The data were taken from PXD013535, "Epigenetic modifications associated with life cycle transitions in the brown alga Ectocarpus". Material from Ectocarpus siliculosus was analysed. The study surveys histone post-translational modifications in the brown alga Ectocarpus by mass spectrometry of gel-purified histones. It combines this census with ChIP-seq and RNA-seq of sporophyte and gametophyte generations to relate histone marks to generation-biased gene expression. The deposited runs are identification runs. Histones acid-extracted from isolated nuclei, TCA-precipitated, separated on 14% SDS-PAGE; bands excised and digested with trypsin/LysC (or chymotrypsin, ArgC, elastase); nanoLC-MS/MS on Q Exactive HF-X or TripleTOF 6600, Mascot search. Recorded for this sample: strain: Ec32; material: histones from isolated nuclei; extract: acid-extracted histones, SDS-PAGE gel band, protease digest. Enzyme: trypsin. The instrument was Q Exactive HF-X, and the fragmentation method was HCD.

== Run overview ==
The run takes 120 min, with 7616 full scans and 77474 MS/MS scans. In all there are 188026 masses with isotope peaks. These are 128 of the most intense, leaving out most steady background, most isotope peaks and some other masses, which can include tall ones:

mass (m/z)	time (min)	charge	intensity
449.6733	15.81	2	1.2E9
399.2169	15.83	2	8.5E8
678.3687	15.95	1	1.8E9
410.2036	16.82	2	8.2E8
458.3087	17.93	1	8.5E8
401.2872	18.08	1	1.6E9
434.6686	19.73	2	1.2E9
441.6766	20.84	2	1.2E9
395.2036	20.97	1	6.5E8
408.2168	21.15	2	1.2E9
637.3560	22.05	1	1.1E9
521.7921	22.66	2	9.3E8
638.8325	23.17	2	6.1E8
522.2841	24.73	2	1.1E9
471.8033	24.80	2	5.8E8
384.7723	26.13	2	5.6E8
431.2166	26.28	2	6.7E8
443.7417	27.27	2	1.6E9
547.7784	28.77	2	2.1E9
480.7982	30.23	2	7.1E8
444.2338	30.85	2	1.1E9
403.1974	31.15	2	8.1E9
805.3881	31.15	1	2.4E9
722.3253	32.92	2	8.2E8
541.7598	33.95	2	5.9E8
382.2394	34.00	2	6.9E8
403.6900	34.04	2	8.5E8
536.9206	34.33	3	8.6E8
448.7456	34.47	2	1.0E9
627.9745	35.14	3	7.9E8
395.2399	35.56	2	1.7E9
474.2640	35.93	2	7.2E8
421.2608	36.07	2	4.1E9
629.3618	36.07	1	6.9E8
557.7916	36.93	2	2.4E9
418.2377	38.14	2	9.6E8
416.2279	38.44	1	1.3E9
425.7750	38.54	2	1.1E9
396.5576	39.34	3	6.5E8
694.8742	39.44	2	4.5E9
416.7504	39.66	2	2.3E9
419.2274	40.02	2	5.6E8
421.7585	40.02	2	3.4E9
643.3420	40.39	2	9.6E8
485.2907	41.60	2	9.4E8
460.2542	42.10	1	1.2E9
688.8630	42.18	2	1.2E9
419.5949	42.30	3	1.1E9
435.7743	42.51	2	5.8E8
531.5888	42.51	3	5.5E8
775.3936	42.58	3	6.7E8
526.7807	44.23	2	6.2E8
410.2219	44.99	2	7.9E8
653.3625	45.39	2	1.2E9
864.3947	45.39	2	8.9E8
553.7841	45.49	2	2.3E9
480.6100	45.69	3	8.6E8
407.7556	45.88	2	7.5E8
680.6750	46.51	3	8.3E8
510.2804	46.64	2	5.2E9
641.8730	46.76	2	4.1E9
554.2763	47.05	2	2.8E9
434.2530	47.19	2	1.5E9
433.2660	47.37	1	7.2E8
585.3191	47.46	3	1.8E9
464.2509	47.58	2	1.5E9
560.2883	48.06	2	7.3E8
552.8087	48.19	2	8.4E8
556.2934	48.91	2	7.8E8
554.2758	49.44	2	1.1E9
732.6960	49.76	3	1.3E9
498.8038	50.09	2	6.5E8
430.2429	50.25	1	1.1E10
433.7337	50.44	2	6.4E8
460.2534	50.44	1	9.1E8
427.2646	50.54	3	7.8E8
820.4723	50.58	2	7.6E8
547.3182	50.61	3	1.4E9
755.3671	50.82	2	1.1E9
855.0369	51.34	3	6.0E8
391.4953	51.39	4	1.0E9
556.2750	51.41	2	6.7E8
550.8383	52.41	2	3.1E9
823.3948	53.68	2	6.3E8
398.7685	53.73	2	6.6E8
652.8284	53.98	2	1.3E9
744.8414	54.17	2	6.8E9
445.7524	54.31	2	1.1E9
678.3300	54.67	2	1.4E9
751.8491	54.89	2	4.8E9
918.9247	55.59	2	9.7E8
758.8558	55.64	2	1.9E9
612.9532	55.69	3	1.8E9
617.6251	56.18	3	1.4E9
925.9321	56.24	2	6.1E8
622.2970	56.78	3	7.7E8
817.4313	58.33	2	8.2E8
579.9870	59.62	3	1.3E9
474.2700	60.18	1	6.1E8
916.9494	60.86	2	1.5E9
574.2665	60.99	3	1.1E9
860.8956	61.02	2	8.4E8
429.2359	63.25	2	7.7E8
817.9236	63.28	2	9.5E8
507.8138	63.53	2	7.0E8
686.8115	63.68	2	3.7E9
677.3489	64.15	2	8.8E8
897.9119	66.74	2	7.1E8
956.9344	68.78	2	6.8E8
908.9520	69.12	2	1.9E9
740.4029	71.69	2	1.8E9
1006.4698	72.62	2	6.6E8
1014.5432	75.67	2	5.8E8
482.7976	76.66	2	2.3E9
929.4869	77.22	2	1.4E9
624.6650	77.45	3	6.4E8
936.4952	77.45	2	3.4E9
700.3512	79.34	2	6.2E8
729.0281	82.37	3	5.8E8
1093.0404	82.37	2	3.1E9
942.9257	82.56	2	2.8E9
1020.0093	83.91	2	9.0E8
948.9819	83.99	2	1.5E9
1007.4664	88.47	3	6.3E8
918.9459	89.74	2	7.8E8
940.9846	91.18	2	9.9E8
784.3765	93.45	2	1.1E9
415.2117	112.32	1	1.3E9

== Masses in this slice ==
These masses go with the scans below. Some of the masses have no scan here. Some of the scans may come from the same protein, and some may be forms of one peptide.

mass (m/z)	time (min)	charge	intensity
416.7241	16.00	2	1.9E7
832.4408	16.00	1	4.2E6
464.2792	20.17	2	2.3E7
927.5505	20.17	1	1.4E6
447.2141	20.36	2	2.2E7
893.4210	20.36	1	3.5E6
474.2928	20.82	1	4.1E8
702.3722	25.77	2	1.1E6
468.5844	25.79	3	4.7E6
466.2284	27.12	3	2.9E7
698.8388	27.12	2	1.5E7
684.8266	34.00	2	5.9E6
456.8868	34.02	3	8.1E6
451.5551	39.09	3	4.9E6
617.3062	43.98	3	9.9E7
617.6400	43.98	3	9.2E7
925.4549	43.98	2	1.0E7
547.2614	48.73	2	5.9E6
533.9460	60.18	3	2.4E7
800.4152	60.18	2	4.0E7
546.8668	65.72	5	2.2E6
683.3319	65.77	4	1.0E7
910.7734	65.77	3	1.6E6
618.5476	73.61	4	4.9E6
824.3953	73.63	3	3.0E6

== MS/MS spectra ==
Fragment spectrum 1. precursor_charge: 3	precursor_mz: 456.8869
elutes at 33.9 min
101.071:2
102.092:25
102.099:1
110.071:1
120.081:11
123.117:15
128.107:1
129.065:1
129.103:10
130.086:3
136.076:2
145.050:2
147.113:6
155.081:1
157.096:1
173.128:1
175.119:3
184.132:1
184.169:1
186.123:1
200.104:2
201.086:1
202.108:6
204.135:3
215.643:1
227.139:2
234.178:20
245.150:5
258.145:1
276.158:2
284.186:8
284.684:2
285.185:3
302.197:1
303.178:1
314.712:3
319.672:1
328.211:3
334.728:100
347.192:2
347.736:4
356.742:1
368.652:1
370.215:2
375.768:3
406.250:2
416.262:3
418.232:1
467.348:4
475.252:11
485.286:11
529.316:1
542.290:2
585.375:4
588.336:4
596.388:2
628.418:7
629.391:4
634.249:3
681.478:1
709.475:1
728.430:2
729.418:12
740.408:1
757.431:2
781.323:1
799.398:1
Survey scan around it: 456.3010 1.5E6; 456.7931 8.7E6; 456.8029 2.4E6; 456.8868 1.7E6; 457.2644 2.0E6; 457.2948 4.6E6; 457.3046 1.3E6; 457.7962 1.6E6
Best match: M(+15.99)KDQDFLGAAEK 90%
Protein: Uncharacterized protein (Esi_0020_0173, D8LI03)
Annotated peaks: 147.113 y1; 276.158 y2; 347.192 y3; 418.232 y4; 475.252 y5; 588.336 y6; 634.249 b5; 781.323 b6; 129.103 y1-H2O; 130.086 y1-NH3; 258.145 y2-H2O; 101.071 Imm-Q; 120.081 Imm-F

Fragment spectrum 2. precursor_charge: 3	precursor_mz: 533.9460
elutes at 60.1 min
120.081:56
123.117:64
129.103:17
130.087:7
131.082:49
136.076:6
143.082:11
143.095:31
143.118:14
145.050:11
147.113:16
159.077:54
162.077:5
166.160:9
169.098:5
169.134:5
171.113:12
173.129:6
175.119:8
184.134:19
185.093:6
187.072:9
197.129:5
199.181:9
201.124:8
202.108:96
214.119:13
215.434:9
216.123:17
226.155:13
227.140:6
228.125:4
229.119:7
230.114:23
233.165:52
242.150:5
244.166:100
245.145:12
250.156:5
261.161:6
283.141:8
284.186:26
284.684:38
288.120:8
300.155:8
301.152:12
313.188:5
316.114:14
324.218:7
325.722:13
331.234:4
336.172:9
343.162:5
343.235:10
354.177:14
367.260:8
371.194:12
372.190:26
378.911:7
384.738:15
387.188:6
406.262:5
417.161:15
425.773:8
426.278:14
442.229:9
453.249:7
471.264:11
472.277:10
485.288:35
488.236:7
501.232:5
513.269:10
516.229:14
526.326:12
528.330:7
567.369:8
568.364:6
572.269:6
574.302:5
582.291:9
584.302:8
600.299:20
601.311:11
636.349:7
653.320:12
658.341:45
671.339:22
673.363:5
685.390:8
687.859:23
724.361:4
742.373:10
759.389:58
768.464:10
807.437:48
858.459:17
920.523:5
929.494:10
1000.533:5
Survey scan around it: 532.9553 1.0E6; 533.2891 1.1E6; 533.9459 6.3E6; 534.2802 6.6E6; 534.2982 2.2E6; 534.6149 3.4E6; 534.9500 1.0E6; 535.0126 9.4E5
Best match: SAAAAVEAAVTGEEVPK 99%
Protein: Uncharacterized protein (Esi_0020_0173, D8LI03)
Annotated peaks: 147.113 y1; 244.166 y2; 343.235 y3; 472.277 y4; 601.311 y5; 658.341 y6; 759.389 y7; 858.459 y8; 929.494 y9; 1000.533 y10; 159.077 b2; 230.114 b3; 301.152 b4; 372.190 b5; 471.264 b6; 600.299 b7; 671.339 b8; 742.373 b9; 129.103 y1-H2O; 130.087 y1-NH3; 226.155 y2-H2O; 227.140 y2-NH3; 584.302 y5-NH3; 371.194 y7-H2O(2+); 283.141 b4-H2O; 354.177 b5-H2O; 453.249 b6-H2O; 582.291 b7-H2O; 653.320 b8-H2O; 724.361 b9-H2O; 131.082 a2; 214.119 AAA internal; 242.150 AAV internal; 288.120 TGE internal; 300.155 AVE internal; 313.188 AAAV internal; 316.114 GEE internal; 387.188 VTGE internal; 417.161 TGEE internal

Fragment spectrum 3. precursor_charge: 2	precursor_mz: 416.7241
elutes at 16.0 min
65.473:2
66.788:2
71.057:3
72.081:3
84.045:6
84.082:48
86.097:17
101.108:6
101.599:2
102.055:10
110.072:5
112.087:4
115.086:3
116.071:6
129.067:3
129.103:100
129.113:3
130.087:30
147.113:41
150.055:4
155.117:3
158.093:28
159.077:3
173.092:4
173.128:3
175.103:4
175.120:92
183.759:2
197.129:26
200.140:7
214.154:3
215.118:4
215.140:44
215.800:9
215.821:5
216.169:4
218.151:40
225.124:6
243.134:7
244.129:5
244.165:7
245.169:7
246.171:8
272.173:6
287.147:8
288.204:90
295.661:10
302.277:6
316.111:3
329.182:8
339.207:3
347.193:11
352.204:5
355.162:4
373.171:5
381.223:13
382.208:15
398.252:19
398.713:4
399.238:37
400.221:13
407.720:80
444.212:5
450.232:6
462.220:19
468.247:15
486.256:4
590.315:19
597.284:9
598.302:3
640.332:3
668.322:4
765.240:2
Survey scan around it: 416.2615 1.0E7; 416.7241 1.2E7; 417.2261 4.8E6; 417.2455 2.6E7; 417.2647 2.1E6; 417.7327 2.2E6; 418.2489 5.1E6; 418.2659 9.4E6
Best match: EIKDEAK 95%
Protein: Uncharacterized protein (Esi_0020_0173, D8LI03)
Annotated peaks: 147.113 y1; 218.151 y2; 347.193 y3; 462.220 y4; 590.315 y5; 295.661 y5(2+); 352.204 y6(2+); 243.134 b2; 486.256 b4; 129.103 y1-H2O; 130.087 y1-NH3; 200.140 y2-H2O; 329.182 y3-H2O; 444.212 y4-H2O; 287.147 y5-NH3(2+); 225.124 b2-H2O; 468.247 b4-H2O; 597.284 b5-H2O; 668.322 b6-H2O; 102.055 a1; 215.140 a2; 407.720 prec-H2O(2+); 355.162 KDE-H2O internal; 373.171 KDE internal; 84.045 Imm-E-H2O; 84.082 Imm-K-NH3; 86.097 Imm-L/I; 101.108 Imm-K

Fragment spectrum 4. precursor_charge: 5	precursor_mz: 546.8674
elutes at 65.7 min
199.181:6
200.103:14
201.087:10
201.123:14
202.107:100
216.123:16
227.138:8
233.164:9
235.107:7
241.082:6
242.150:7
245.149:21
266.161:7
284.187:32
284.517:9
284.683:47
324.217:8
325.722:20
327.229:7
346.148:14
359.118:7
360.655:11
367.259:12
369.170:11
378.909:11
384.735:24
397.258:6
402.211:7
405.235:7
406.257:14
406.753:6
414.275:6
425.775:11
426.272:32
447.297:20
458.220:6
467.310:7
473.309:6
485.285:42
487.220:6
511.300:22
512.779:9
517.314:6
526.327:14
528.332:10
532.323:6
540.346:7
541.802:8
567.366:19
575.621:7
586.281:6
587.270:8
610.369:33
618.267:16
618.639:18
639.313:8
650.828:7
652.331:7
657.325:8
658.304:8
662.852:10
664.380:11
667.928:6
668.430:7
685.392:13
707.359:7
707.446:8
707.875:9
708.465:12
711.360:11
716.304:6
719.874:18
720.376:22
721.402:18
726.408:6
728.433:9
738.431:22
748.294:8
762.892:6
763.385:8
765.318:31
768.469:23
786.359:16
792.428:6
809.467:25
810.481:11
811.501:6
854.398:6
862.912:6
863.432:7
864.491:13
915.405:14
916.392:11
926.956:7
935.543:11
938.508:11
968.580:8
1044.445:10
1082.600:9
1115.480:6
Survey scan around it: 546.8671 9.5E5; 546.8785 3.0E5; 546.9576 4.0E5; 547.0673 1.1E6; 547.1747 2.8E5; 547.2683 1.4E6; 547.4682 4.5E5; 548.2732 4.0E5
Best match: MKDQDFLGAAEKEAEEEAQVNLHK 90%
Protein: Uncharacterized protein (Esi_0020_0173, D8LI03)
Annotated peaks: 397.258 y3; 511.300 y4; 610.369 y5; 738.431 y6; 809.467 y7; 405.235 y7(2+); 938.508 y8; 762.892 y13(2+); 575.621 y15(3+); 926.956 y17(2+); 618.267 b5; 765.318 b6; 266.161 y2-H2O; 721.402 y6-NH3; 792.428 y7-NH3; 748.294 b6-NH3

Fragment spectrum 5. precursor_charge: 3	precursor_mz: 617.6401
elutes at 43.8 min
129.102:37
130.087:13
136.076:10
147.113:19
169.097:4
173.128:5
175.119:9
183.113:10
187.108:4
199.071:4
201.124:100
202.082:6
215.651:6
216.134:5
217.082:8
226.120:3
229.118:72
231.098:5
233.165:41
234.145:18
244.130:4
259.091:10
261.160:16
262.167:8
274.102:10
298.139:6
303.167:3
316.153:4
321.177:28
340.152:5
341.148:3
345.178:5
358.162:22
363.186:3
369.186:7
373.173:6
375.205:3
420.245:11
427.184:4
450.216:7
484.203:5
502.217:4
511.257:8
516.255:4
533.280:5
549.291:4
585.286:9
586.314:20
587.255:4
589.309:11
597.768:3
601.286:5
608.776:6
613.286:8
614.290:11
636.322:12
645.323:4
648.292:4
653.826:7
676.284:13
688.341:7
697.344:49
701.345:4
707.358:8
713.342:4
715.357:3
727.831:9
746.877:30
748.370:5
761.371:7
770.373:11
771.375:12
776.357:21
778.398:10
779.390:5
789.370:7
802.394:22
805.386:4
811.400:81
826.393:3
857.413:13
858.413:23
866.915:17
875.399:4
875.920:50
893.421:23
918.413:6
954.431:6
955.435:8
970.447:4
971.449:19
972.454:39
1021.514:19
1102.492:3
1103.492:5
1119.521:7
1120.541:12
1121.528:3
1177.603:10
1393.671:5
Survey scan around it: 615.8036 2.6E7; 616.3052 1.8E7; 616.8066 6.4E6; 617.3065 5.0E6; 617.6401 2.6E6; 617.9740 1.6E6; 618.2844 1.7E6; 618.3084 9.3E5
Best match: VEEVSEGVKDAASEVSSK via the M+1 peak 99%
Protein: Uncharacterized protein (Esi_0020_0173, D8LI03)
Annotated peaks: 147.113 y1; 234.145 y2; 321.177 y3; 420.245 y4; 549.291 y5; 636.322 y6; 707.358 y7; 778.398 y8; 893.421 y9; 1021.514 y10; 511.257 y10(2+); 1177.603 y12; 589.309 y12(2+); 653.826 y13(2+); 1393.671 y14; 697.344 y14(2+); 746.877 y15(2+); 811.400 y16(2+); 875.920 y17(2+); 229.118 b2; 358.162 b3; 129.102 y1-H2O; 130.087 y1-NH3; 216.134 y2-H2O; 303.167 y3-H2O; 345.178 y7-H2O(2+); 761.371 y8-NH3; 645.323 y13-NH3(2+); 688.341 y14-H2O(2+); 802.394 y16-H2O(2+); 866.915 y17-H2O(2+); 340.152 b3-H2O; 201.124 a2; 169.097 VS-H2O internal; 187.108 VS internal; 199.071 SE-H2O internal; 217.082 SE internal; 231.098 EE-CO internal; 244.130 KD internal; 259.091 EE internal; 274.102 SEG internal; 298.139 EVS-H2O internal; 316.153 EVS internal; 373.173 VSEG internal

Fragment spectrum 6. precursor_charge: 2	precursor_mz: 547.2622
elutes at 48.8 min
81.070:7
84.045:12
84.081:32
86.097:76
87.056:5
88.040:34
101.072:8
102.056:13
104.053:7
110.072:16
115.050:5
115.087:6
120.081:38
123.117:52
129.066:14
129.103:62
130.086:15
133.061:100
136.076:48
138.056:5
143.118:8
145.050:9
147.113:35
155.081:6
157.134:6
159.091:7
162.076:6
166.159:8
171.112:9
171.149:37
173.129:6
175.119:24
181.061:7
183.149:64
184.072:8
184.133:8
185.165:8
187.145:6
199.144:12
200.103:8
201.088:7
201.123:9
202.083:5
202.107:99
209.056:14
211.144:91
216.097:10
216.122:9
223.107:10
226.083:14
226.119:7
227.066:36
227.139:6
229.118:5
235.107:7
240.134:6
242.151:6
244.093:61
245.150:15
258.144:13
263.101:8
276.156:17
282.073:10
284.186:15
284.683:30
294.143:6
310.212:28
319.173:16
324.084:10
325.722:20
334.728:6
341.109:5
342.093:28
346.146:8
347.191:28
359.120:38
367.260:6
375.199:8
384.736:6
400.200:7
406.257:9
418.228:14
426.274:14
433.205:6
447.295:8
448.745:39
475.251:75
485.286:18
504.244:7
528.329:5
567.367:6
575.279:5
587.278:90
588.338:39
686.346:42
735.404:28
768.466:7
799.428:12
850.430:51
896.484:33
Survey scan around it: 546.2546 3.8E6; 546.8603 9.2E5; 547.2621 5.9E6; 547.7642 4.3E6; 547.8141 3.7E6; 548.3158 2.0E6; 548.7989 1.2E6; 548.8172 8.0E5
Compared with scan 1, this peptide measures about 275.13 Da lighter. The peaks in common include that scan's y1, y2, y3, y4, y5 and y6. Shifted by that mass: that scan's b5 to 359.120 (b3 here).
Best match: DQDFLGAAEK 99%
Protein: Uncharacterized protein (Esi_0020_0173, D8LI03)
Annotated peaks: 147.113 y1; 276.156 y2; 347.191 y3; 418.228 y4; 475.251 y5; 588.338 y6; 735.404 y7; 850.430 y8; 244.093 b2; 359.120 b3; 129.103 y1-H2O; 130.086 y1-NH3; 258.144 y2-H2O; 226.083 b2-H2O; 227.066 b2-NH3; 341.109 b3-H2O; 342.093 b3-NH3; 88.040 a1; 216.097 a2; 200.103 GAA internal; 242.151 LGA internal; 433.205 DFLG internal; 504.244 QDFL internal; 84.045 Imm-E-H2O; 84.081 Imm-K-NH3; 86.097 Imm-L/I; 101.072 Imm-Q; 102.056 Imm-E; 120.081 Imm-F

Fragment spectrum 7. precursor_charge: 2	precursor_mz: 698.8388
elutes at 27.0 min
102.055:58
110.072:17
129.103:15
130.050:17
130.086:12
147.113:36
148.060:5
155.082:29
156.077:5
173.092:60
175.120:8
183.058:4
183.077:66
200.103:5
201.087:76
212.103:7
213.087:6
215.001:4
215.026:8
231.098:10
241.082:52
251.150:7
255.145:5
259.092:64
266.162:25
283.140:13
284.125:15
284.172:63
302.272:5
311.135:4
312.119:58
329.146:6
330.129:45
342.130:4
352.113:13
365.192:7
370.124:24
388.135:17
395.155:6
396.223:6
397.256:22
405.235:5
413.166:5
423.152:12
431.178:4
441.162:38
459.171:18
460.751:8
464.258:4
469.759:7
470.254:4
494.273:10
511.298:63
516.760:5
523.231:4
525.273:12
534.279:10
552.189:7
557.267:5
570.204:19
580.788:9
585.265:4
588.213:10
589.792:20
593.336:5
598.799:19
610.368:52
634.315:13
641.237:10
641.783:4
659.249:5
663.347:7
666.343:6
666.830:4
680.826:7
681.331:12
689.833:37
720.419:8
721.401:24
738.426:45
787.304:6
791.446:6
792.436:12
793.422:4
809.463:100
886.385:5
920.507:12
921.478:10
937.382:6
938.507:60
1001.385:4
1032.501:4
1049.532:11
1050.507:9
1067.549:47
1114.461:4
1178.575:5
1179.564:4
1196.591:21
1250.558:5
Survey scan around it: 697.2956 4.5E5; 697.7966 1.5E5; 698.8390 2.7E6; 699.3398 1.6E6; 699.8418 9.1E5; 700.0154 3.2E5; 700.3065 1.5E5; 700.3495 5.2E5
Against scan 4, this peptide measures about 1333.64 Da lighter. The peaks in common include scan 4's y3, y4, y5, y6, y7, y7(2+) and y8.
Best match: EAEEEAQVNLHK 99%
Protein: Uncharacterized protein (Esi_0020_0173, D8LI03)
Annotated peaks: 147.113 y1; 284.172 y2; 397.256 y3; 511.298 y4; 610.368 y5; 738.426 y6; 809.463 y7; 405.235 y7(2+); 938.507 y8; 469.759 y8(2+); 1067.549 y9; 534.279 y9(2+); 1196.591 y10; 598.799 y10(2+); 634.315 y11(2+); 201.087 b2; 330.129 b3; 459.171 b4; 588.213 b5; 659.249 b6; 787.304 b7; 886.385 b8; 1250.558 b11; 129.103 y1-H2O; 130.086 y1-NH3; 266.162 y2-H2O; 494.273 y4-NH3; 593.336 y5-NH3; 721.401 y6-NH3; 792.436 y7-NH3; 921.478 y8-NH3; 460.751 y8-H2O(2+); 1049.532 y9-H2O; 525.273 y9-H2O(2+); 1178.575 y10-H2O; 1179.564 y10-NH3; 589.792 y10-H2O(2+); 183.077 b2-H2O; 312.119 b3-H2O; 441.162 b4-H2O; 570.204 b5-H2O; 641.237 b6-H2O; 102.055 a1; 173.092 a2; 431.178 a4; 689.833 prec-H2O(2+); 200.103 AQ internal; 231.098 EE-CO internal; 241.082 EE-H2O internal; 251.150 LH internal; 259.092 EE internal; 311.135 EAQ-H2O internal; 329.146 EAQ internal; 365.192 NLH internal; 370.124 EEE-H2O internal; 388.135 EEE internal; 464.258 VNLH internal; 110.072 Imm-H

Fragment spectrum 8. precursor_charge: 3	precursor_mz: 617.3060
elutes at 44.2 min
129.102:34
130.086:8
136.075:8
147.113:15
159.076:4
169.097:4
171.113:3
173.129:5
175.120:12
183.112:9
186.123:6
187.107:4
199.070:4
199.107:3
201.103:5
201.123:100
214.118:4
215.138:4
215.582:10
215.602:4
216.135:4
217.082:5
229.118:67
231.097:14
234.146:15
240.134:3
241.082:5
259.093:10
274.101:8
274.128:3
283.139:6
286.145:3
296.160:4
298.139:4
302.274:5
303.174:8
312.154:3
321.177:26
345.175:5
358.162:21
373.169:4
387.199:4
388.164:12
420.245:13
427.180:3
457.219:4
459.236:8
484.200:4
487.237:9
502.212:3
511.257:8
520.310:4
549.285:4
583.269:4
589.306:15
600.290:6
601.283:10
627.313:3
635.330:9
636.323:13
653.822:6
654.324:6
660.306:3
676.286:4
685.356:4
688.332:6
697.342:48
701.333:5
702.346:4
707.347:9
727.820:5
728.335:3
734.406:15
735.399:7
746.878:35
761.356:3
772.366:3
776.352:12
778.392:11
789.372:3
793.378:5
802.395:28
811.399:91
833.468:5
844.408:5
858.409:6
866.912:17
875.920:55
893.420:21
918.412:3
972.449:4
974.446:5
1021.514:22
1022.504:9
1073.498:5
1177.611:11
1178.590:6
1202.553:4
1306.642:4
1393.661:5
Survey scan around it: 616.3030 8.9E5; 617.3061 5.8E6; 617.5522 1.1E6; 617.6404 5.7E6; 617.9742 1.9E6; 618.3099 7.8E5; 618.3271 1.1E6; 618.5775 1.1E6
Best match: VEEVSEGVKDAASEVSSK 99%
Protein: Uncharacterized protein (Esi_0020_0173, D8LI03)
Annotated peaks: 147.113 y1; 234.146 y2; 321.177 y3; 420.245 y4; 549.285 y5; 636.323 y6; 707.347 y7; 778.392 y8; 893.420 y9; 1021.514 y10; 511.257 y10(2+); 1177.611 y12; 589.306 y12(2+); 1306.642 y13; 653.822 y13(2+); 1393.661 y14; 697.342 y14(2+); 746.878 y15(2+); 811.399 y16(2+); 875.920 y17(2+); 229.118 b2; 358.162 b3; 129.102 y1-H2O; 130.086 y1-NH3; 216.135 y2-H2O; 345.175 y7-H2O(2+); 761.356 y8-NH3; 688.332 y14-H2O(2+); 802.395 y16-H2O(2+); 866.912 y17-H2O(2+); 201.123 a2; 159.076 AS internal; 169.097 VS-H2O internal; 187.107 VS internal; 199.070 SE-H2O internal; 217.082 SE internal; 231.097 EE-CO internal; 241.082 EE-H2O internal; 259.093 EE internal; 274.101 SEG internal; 373.169 VSEG internal; 654.324 y13(2+) M+1

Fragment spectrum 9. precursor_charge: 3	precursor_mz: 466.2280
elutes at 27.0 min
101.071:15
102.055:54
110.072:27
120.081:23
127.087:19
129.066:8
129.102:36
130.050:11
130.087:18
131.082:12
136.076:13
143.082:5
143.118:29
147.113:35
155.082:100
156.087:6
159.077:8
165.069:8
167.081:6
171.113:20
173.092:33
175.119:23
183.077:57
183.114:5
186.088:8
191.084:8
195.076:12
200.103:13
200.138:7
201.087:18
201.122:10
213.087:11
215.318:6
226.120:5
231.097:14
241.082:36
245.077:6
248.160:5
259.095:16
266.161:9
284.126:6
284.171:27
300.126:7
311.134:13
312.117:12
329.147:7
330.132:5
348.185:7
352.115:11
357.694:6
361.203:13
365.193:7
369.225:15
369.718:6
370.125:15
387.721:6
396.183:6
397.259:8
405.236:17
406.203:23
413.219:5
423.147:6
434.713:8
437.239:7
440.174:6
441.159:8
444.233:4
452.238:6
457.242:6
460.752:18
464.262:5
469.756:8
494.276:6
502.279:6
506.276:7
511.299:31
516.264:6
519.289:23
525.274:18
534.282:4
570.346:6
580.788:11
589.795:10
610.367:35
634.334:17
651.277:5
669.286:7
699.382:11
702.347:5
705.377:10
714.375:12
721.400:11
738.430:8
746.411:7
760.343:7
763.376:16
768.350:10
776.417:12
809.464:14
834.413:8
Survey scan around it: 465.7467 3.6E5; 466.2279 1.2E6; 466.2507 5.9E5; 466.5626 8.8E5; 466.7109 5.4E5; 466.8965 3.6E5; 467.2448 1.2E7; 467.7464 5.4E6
Same neutral mass as scan 7, in a different charge state and at about the same time. The peaks in common include scan 7's y3, y4, y5, y6, y7, y7(2+), y8(2+) and y9(2+).
Best match: EAEEEAQVNLHK 99%
Protein: Uncharacterized protein (Esi_0020_0173, D8LI03)
Annotated peaks: 147.113 y1; 284.171 y2; 397.259 y3; 511.299 y4; 610.367 y5; 738.430 y6; 369.718 y6(2+); 809.464 y7; 405.236 y7(2+); 469.756 y8(2+); 534.282 y9(2+); 201.087 b2; 330.132 b3; 129.102 y1-H2O; 130.087 y1-NH3; 266.161 y2-H2O; 494.276 y4-NH3; 721.400 y6-NH3; 361.203 y6-NH3(2+); 460.752 y8-H2O(2+); 525.274 y9-H2O(2+); 589.795 y10-H2O(2+); 183.077 b2-H2O; 312.117 b3-H2O; 441.159 b4-H2O; 102.055 a1; 173.092 a2; 311.134 EAQ-H2O internal; 329.147 EAQ internal; 365.193 NLH internal; 464.262 VNLH internal; 101.071 Imm-Q; 110.072 Imm-H

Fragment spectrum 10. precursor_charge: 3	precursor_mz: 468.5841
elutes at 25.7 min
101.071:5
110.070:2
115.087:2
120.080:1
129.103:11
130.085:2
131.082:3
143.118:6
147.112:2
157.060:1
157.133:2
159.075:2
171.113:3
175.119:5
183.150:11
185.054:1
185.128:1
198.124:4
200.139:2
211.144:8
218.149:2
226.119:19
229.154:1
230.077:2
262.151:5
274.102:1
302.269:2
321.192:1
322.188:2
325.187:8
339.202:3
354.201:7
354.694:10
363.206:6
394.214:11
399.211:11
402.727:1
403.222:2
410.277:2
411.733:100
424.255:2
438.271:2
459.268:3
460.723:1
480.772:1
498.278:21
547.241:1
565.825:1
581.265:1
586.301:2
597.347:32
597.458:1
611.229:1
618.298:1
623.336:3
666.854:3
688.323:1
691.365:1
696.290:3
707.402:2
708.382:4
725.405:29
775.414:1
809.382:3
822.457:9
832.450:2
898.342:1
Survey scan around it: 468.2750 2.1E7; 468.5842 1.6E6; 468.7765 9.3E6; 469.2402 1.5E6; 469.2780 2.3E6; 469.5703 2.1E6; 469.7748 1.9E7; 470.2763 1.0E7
Best match: ASDAVKEIKDEAK 90%
Protein: Uncharacterized protein (Esi_0020_0173, D8LI03)
Annotated peaks: 147.112 y1; 218.149 y2; 832.450 y7; 480.772 y8(2+); 565.825 y10(2+); 623.336 y11(2+); 666.854 y12(2+); 159.075 b2; 274.102 b3; 129.103 y1-H2O; 130.085 y1-NH3; 200.139 y2-H2O; 399.211 b8-NH3(2+); 131.082 a2
Another precursor seems to contribute: LPQVVHSR [z=2] - 175.119 y1; 211.144 b2; 262.151 y2; 339.202 b3; 438.271 b4; 498.278 y4; 597.347 y5; 725.405 y6; 822.457 y7

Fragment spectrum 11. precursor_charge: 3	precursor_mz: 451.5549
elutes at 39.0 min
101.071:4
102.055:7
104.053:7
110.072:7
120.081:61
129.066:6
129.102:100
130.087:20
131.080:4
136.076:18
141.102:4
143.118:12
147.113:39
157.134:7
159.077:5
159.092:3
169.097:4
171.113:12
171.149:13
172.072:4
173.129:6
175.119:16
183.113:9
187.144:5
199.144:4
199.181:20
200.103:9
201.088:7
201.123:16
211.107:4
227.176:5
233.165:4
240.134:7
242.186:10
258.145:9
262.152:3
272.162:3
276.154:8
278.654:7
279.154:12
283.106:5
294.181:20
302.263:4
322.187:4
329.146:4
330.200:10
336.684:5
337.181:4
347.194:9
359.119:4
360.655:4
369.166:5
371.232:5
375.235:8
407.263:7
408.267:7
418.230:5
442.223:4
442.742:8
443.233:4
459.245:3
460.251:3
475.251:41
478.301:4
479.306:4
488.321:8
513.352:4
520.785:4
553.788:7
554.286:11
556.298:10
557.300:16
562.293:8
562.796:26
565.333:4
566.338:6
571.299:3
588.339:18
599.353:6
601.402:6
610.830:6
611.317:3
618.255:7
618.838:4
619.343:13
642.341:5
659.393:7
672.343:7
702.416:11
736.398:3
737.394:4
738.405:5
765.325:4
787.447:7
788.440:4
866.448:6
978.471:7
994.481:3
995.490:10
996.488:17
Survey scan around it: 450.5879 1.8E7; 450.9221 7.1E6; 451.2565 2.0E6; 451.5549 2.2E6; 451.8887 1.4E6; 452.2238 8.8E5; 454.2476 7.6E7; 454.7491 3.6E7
Relative to scan 1, the neutral mass is about 16.00 Da lighter. Recurring here: that scan's y1, y2, y3, y4, y5 and y6. Shifted by that mass: that scan's b5 to 618.255, b6 to 765.325.
Best match: MKDQDFLGAAEK 99%
Protein: Uncharacterized protein (Esi_0020_0173, D8LI03)
Annotated peaks: 147.113 y1; 276.154 y2; 347.194 y3; 418.230 y4; 475.251 y5; 588.339 y6; 611.317 y11(2+); 618.255 b5; 765.325 b6; 129.102 y1-H2O; 130.087 y1-NH3; 258.145 y2-H2O; 571.299 y6-NH3; 200.103 GAA internal; 329.146 GAAE internal; 359.119 DQD internal; 101.071 Imm-Q; 102.055 Imm-E; 104.053 Imm-M; 120.081 Imm-F
Another precursor seems to contribute: ILKEEGNSALFK [z=3] - 227.176 b2; 294.181 y2; 407.263 y3; 478.301 y4; 565.333 y5; 736.398 y7; 994.481 y9

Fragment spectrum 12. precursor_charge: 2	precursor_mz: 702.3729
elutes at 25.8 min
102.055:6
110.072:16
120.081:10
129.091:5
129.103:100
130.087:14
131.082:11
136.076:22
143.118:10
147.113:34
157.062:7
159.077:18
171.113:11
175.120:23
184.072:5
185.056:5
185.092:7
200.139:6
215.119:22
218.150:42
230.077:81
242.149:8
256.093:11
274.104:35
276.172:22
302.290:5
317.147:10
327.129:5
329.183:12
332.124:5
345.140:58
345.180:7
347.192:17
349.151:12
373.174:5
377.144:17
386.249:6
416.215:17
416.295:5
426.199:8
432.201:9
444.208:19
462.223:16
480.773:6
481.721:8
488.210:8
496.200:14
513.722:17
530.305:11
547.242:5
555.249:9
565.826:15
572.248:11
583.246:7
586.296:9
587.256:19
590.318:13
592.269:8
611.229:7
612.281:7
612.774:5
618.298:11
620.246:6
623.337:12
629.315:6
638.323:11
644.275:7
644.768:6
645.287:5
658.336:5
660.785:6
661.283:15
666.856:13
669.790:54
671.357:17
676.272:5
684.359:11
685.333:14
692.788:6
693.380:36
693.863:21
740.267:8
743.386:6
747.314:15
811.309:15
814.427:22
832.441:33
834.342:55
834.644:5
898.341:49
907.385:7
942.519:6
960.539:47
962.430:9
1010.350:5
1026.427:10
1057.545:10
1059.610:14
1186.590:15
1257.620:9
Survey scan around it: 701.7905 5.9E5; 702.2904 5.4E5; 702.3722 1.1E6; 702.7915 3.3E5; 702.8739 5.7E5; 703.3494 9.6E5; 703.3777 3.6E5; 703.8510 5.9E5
Same neutral mass as scan 10, at another charge and at about the same time. Shared peaks include that scan's b3, y1, y2, y7, y8(2+), y10(2+), y11(2+) and y12(2+).
Best match: ASDAVKEIKDEAK 99%
Protein: Uncharacterized protein (Esi_0020_0173, D8LI03)
Annotated peaks: 147.113 y1; 218.150 y2; 347.192 y3; 462.223 y4; 590.318 y5; 832.441 y7; 960.539 y8; 480.773 y8(2+); 1059.610 y9; 530.305 y9(2+); 565.826 y10(2+); 623.337 y11(2+); 666.856 y12(2+); 159.077 b2; 274.104 b3; 345.140 b4; 444.208 b5; 814.427 b8; 942.519 b9; 1057.545 b10; 1186.590 b11; 1257.620 b12; 629.315 b12(2+); 129.103 y1-H2O; 130.087 y1-NH3; 200.139 y2-H2O; 329.183 y3-H2O; 658.336 y12-NH3(2+); 256.093 b3-H2O; 327.129 b4-H2O; 426.199 b5-H2O; 131.082 a2; 317.147 a4; 416.215 a5; 693.863 prec-NH3(2+); 373.174 KDE internal; 102.055 Imm-E

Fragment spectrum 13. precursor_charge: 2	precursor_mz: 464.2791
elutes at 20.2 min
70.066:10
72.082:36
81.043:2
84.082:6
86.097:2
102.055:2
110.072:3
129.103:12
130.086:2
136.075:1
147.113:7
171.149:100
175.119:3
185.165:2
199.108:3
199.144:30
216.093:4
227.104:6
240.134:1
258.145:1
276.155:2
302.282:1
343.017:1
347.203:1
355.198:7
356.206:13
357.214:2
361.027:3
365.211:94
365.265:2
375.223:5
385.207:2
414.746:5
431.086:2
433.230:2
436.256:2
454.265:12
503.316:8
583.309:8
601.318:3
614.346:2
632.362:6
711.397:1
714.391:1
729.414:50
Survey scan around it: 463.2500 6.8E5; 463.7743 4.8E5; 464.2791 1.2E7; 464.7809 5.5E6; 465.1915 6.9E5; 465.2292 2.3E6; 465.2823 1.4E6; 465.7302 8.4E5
Best match: VVPEKVEK 99%
Protein: Uncharacterized protein (Esi_0020_0173, D8LI03)
Annotated peaks: 147.113 y1; 276.155 y2; 375.223 y3; 503.316 y4; 632.362 y5; 729.414 y6; 365.211 y6(2+); 414.746 y7(2+); 199.144 b2; 129.103 y1-H2O; 130.086 y1-NH3; 258.145 y2-H2O; 357.214 y3-H2O; 614.346 y5-H2O; 711.397 y6-H2O; 356.206 y6-H2O(2+); 171.149 a2; 199.108 PE-CO internal; 227.104 PE internal; 355.198 PEK internal; 454.265 VPEK internal; 583.309 PEKVE internal; 70.066 Imm-P; 72.082 Imm-V; 84.082 Imm-K-NH3; 102.055 Imm-E

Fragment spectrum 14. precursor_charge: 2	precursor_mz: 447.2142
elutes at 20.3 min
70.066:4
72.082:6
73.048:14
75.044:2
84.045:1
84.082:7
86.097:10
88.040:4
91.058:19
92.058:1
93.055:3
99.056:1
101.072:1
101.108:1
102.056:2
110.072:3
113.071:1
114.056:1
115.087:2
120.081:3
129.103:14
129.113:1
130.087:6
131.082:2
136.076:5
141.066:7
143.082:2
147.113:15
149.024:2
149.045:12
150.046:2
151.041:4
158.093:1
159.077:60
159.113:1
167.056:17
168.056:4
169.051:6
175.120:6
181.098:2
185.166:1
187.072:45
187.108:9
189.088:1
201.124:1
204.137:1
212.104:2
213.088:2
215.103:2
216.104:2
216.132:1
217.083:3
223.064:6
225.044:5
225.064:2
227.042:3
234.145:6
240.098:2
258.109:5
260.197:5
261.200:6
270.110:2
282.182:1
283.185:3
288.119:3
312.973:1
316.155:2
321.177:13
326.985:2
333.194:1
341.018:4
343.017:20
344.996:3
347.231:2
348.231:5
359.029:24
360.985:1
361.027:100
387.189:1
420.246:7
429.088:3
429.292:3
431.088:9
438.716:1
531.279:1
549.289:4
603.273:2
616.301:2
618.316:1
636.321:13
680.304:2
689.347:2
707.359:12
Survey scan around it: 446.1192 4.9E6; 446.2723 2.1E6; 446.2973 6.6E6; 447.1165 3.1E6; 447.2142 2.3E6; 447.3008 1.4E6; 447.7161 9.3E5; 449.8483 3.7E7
Against scan 8, this peptide measures about 956.48 Da lighter. Shared peaks include that scan's y1, y2, y3, y4, y5, y6 and y7.
Best match: DAASEVSSK 99%
Protein: Uncharacterized protein (Esi_0020_0173, D8LI03)
Annotated peaks: 147.113 y1; 234.145 y2; 321.177 y3; 420.246 y4; 549.289 y5; 636.321 y6; 707.359 y7; 187.072 b2; 258.109 b3; 129.103 y1-H2O; 130.087 y1-NH3; 216.132 y2-H2O; 531.279 y5-H2O; 618.316 y6-H2O; 689.347 y7-H2O; 240.098 b3-H2O; 88.040 a1; 159.077 a2; 270.110 ASE-H2O internal; 288.119 ASE internal; 387.189 ASEV internal; 72.082 Imm-V; 84.045 Imm-E-H2O; 84.082 Imm-K-NH3; 101.108 Imm-K; 102.056 Imm-E

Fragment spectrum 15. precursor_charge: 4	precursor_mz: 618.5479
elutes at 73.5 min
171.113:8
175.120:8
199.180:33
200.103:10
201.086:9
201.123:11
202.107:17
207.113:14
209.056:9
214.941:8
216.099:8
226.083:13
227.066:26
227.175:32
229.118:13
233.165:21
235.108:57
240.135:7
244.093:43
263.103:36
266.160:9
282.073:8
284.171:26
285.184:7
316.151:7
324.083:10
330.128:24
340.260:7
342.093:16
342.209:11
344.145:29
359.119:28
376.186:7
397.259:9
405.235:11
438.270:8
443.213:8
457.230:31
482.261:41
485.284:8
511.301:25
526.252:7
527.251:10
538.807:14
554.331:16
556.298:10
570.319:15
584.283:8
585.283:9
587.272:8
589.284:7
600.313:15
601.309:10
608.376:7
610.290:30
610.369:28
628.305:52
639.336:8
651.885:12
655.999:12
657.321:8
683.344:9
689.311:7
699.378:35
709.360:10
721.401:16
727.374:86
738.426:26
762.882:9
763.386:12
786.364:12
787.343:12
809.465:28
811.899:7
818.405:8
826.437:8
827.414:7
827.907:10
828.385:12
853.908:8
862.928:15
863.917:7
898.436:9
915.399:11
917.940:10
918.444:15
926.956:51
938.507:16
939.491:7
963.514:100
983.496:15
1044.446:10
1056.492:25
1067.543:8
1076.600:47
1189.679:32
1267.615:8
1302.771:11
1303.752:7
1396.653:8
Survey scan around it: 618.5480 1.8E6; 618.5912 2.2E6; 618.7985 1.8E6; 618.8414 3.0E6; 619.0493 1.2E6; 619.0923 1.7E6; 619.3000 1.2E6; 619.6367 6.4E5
Against scan 4, the neutral mass is about 259.14 Da lighter. Recurring here: that scan's y4, y5, y6, y7, y7(2+), y8, y13(2+) and y17(2+). Moved by the same mass: that scan's b5 to 359.119 (b3 here).
Best match: DQDFLGAAEKEAEEEAQVNLHK 99%
Protein: Uncharacterized protein (Esi_0020_0173, D8LI03)
Annotated peaks: 284.171 y2; 397.259 y3; 511.301 y4; 610.369 y5; 738.426 y6; 809.465 y7; 405.235 y7(2+); 938.507 y8; 1067.543 y9; 1267.615 y11; 1396.653 y12; 762.882 y13(2+); 827.414 y14(2+); 862.928 y15(2+); 898.436 y16(2+); 926.956 y17(2+); 983.496 y18(2+); 655.999 y18(3+); 244.093 b2; 359.119 b3; 266.160 y2-H2O; 721.401 y6-NH3; 818.405 y14-H2O(2+); 853.908 y15-H2O(2+); 917.940 y17-H2O(2+); 918.444 y17-NH3(2+); 226.083 b2-H2O; 227.066 b2-NH3; 342.093 b3-NH3; 216.099 a2; 200.103 GAA internal; 330.128 EAE internal; 376.186 DFL internal; 763.386 y13(2+) M+1
Another precursor seems to contribute: ERPSGTVVDDIIILPEEAVYKK [z=4] - 438.270 y3; 608.376 y5; 628.305 b6; 727.374 b7; 826.437 b8; 963.514 y8; 1056.492 b10; 1076.600 y9; 1189.679 y10; 1302.771 y11

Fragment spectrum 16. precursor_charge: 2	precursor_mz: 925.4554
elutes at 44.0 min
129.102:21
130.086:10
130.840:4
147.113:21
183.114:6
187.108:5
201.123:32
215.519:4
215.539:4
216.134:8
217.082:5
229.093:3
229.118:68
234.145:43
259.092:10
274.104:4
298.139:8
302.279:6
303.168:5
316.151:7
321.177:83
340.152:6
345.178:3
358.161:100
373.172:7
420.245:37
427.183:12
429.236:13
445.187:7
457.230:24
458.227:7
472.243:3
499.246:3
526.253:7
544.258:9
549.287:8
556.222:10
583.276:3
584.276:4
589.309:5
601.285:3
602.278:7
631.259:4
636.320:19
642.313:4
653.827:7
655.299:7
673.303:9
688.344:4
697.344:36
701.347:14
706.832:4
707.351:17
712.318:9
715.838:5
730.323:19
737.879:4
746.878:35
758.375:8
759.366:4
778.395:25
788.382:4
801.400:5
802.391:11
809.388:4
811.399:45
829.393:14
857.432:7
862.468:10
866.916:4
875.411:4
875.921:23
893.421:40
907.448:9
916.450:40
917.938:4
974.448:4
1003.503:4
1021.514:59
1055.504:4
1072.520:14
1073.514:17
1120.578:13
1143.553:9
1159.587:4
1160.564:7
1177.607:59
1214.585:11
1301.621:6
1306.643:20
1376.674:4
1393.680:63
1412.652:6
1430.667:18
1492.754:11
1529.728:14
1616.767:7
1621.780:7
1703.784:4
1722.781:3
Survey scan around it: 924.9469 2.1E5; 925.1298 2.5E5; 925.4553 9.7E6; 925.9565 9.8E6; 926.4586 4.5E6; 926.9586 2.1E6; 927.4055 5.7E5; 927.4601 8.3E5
Same neutral mass as scan 8, in a different charge state and at about the same time. Shared peaks include that scan's y12(2+), y13, y13(2+), y14, y14(2+), y15(2+), y16(2+) and y17(2+).
Best match: VEEVSEGVKDAASEVSSK 99%
Protein: Uncharacterized protein (Esi_0020_0173, D8LI03)
Annotated peaks: 147.113 y1; 234.145 y2; 321.177 y3; 420.245 y4; 549.287 y5; 636.320 y6; 707.351 y7; 778.395 y8; 893.421 y9; 1021.514 y10; 1120.578 y11; 1177.607 y12; 589.309 y12(2+); 1306.643 y13; 653.827 y13(2+); 1393.680 y14; 697.344 y14(2+); 1492.754 y15; 746.878 y15(2+); 1621.780 y16; 811.399 y16(2+); 875.921 y17(2+); 229.118 b2; 358.161 b3; 457.230 b4; 544.258 b5; 673.303 b6; 730.323 b7; 829.393 b8; 1072.520 b10; 1143.553 b11; 1214.585 b12; 1301.621 b13; 1430.667 b14; 715.838 b14(2+); 1529.728 b15; 1616.767 b16; 1703.784 b17; 129.102 y1-H2O; 130.086 y1-NH3; 216.134 y2-H2O; 303.168 y3-H2O; 875.411 y9-H2O; 1003.503 y10-H2O; 1159.587 y12-H2O; 688.344 y14-H2O(2+); 737.879 y15-H2O(2+); 802.391 y16-H2O(2+); 866.916 y17-H2O(2+); 340.152 b3-H2O; 526.253 b5-H2O; 655.299 b6-H2O; 712.318 b7-H2O; 642.313 b13-H2O(2+); 1412.652 b14-H2O; 706.832 b14-H2O(2+); 201.123 a2; 429.236 a4; 801.400 a8; 916.450 prec-H2O(2+); 187.108 VS internal; 217.082 SE internal; 259.092 EE internal; 274.104 SEG internal; 298.139 EVS-H2O internal; 316.151 EVS internal; 373.172 VSEG internal; 1073.514 b10 M+1

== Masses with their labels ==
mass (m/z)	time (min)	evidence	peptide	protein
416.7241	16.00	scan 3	EIKDEAK	Uncharacterized protein (D8LI03)
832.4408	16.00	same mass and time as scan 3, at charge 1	EIKDEAK	Uncharacterized protein (D8LI03)
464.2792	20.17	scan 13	VVPEKVEK	Uncharacterized protein (D8LI03)
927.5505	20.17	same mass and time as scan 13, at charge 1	VVPEKVEK	Uncharacterized protein (D8LI03)
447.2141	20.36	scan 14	DAASEVSSK	Uncharacterized protein (D8LI03)
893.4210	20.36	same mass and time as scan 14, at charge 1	DAASEVSSK	Uncharacterized protein (D8LI03)
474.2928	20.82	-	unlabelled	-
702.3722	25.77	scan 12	ASDAVKEIKDEAK	Uncharacterized protein (D8LI03)
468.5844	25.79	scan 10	ASDAVKEIKDEAK	Uncharacterized protein (D8LI03)
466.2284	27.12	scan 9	EAEEEAQVNLHK	Uncharacterized protein (D8LI03)
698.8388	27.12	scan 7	EAEEEAQVNLHK	Uncharacterized protein (D8LI03)
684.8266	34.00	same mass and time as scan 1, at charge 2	M(+15.99)KDQDFLGAAEK	Uncharacterized protein (D8LI03)
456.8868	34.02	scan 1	M(+15.99)KDQDFLGAAEK	Uncharacterized protein (D8LI03)
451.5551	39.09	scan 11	MKDQDFLGAAEK	Uncharacterized protein (D8LI03)
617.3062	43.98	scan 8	VEEVSEGVKDAASEVSSK	Uncharacterized protein (D8LI03)
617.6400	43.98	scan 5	VEEVSEGVKDAASEVSSK via the M+1 peak	Uncharacterized protein (D8LI03)
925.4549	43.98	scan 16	VEEVSEGVKDAASEVSSK	Uncharacterized protein (D8LI03)
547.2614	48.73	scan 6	DQDFLGAAEK	Uncharacterized protein (D8LI03)
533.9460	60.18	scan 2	SAAAAVEAAVTGEEVPK	Uncharacterized protein (D8LI03)
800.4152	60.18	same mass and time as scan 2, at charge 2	SAAAAVEAAVTGEEVPK	Uncharacterized protein (D8LI03)
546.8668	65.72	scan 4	MKDQDFLGAAEKEAEEEAQVNLHK	Uncharacterized protein (D8LI03)
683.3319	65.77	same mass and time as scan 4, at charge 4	MKDQDFLGAAEKEAEEEAQVNLHK	Uncharacterized protein (D8LI03)
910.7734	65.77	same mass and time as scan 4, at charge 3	MKDQDFLGAAEKEAEEEAQVNLHK	Uncharacterized protein (D8LI03)
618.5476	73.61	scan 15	DQDFLGAAEKEAEEEAQVNLHK	Uncharacterized protein (D8LI03)
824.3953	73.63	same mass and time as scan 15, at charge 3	DQDFLGAAEKEAEEEAQVNLHK	Uncharacterized protein (D8LI03)

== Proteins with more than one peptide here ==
- Scans 1, 2, 3, 4, 5, 6, 7, 8, 9, 10, 11, 12, 13, 14, 15 and 16: 11 peptides of Uncharacterized protein (Esi_0020_0173, D8LI03). These scans cover residues 108-131, 140-147 and 167-214 of its 230 residues.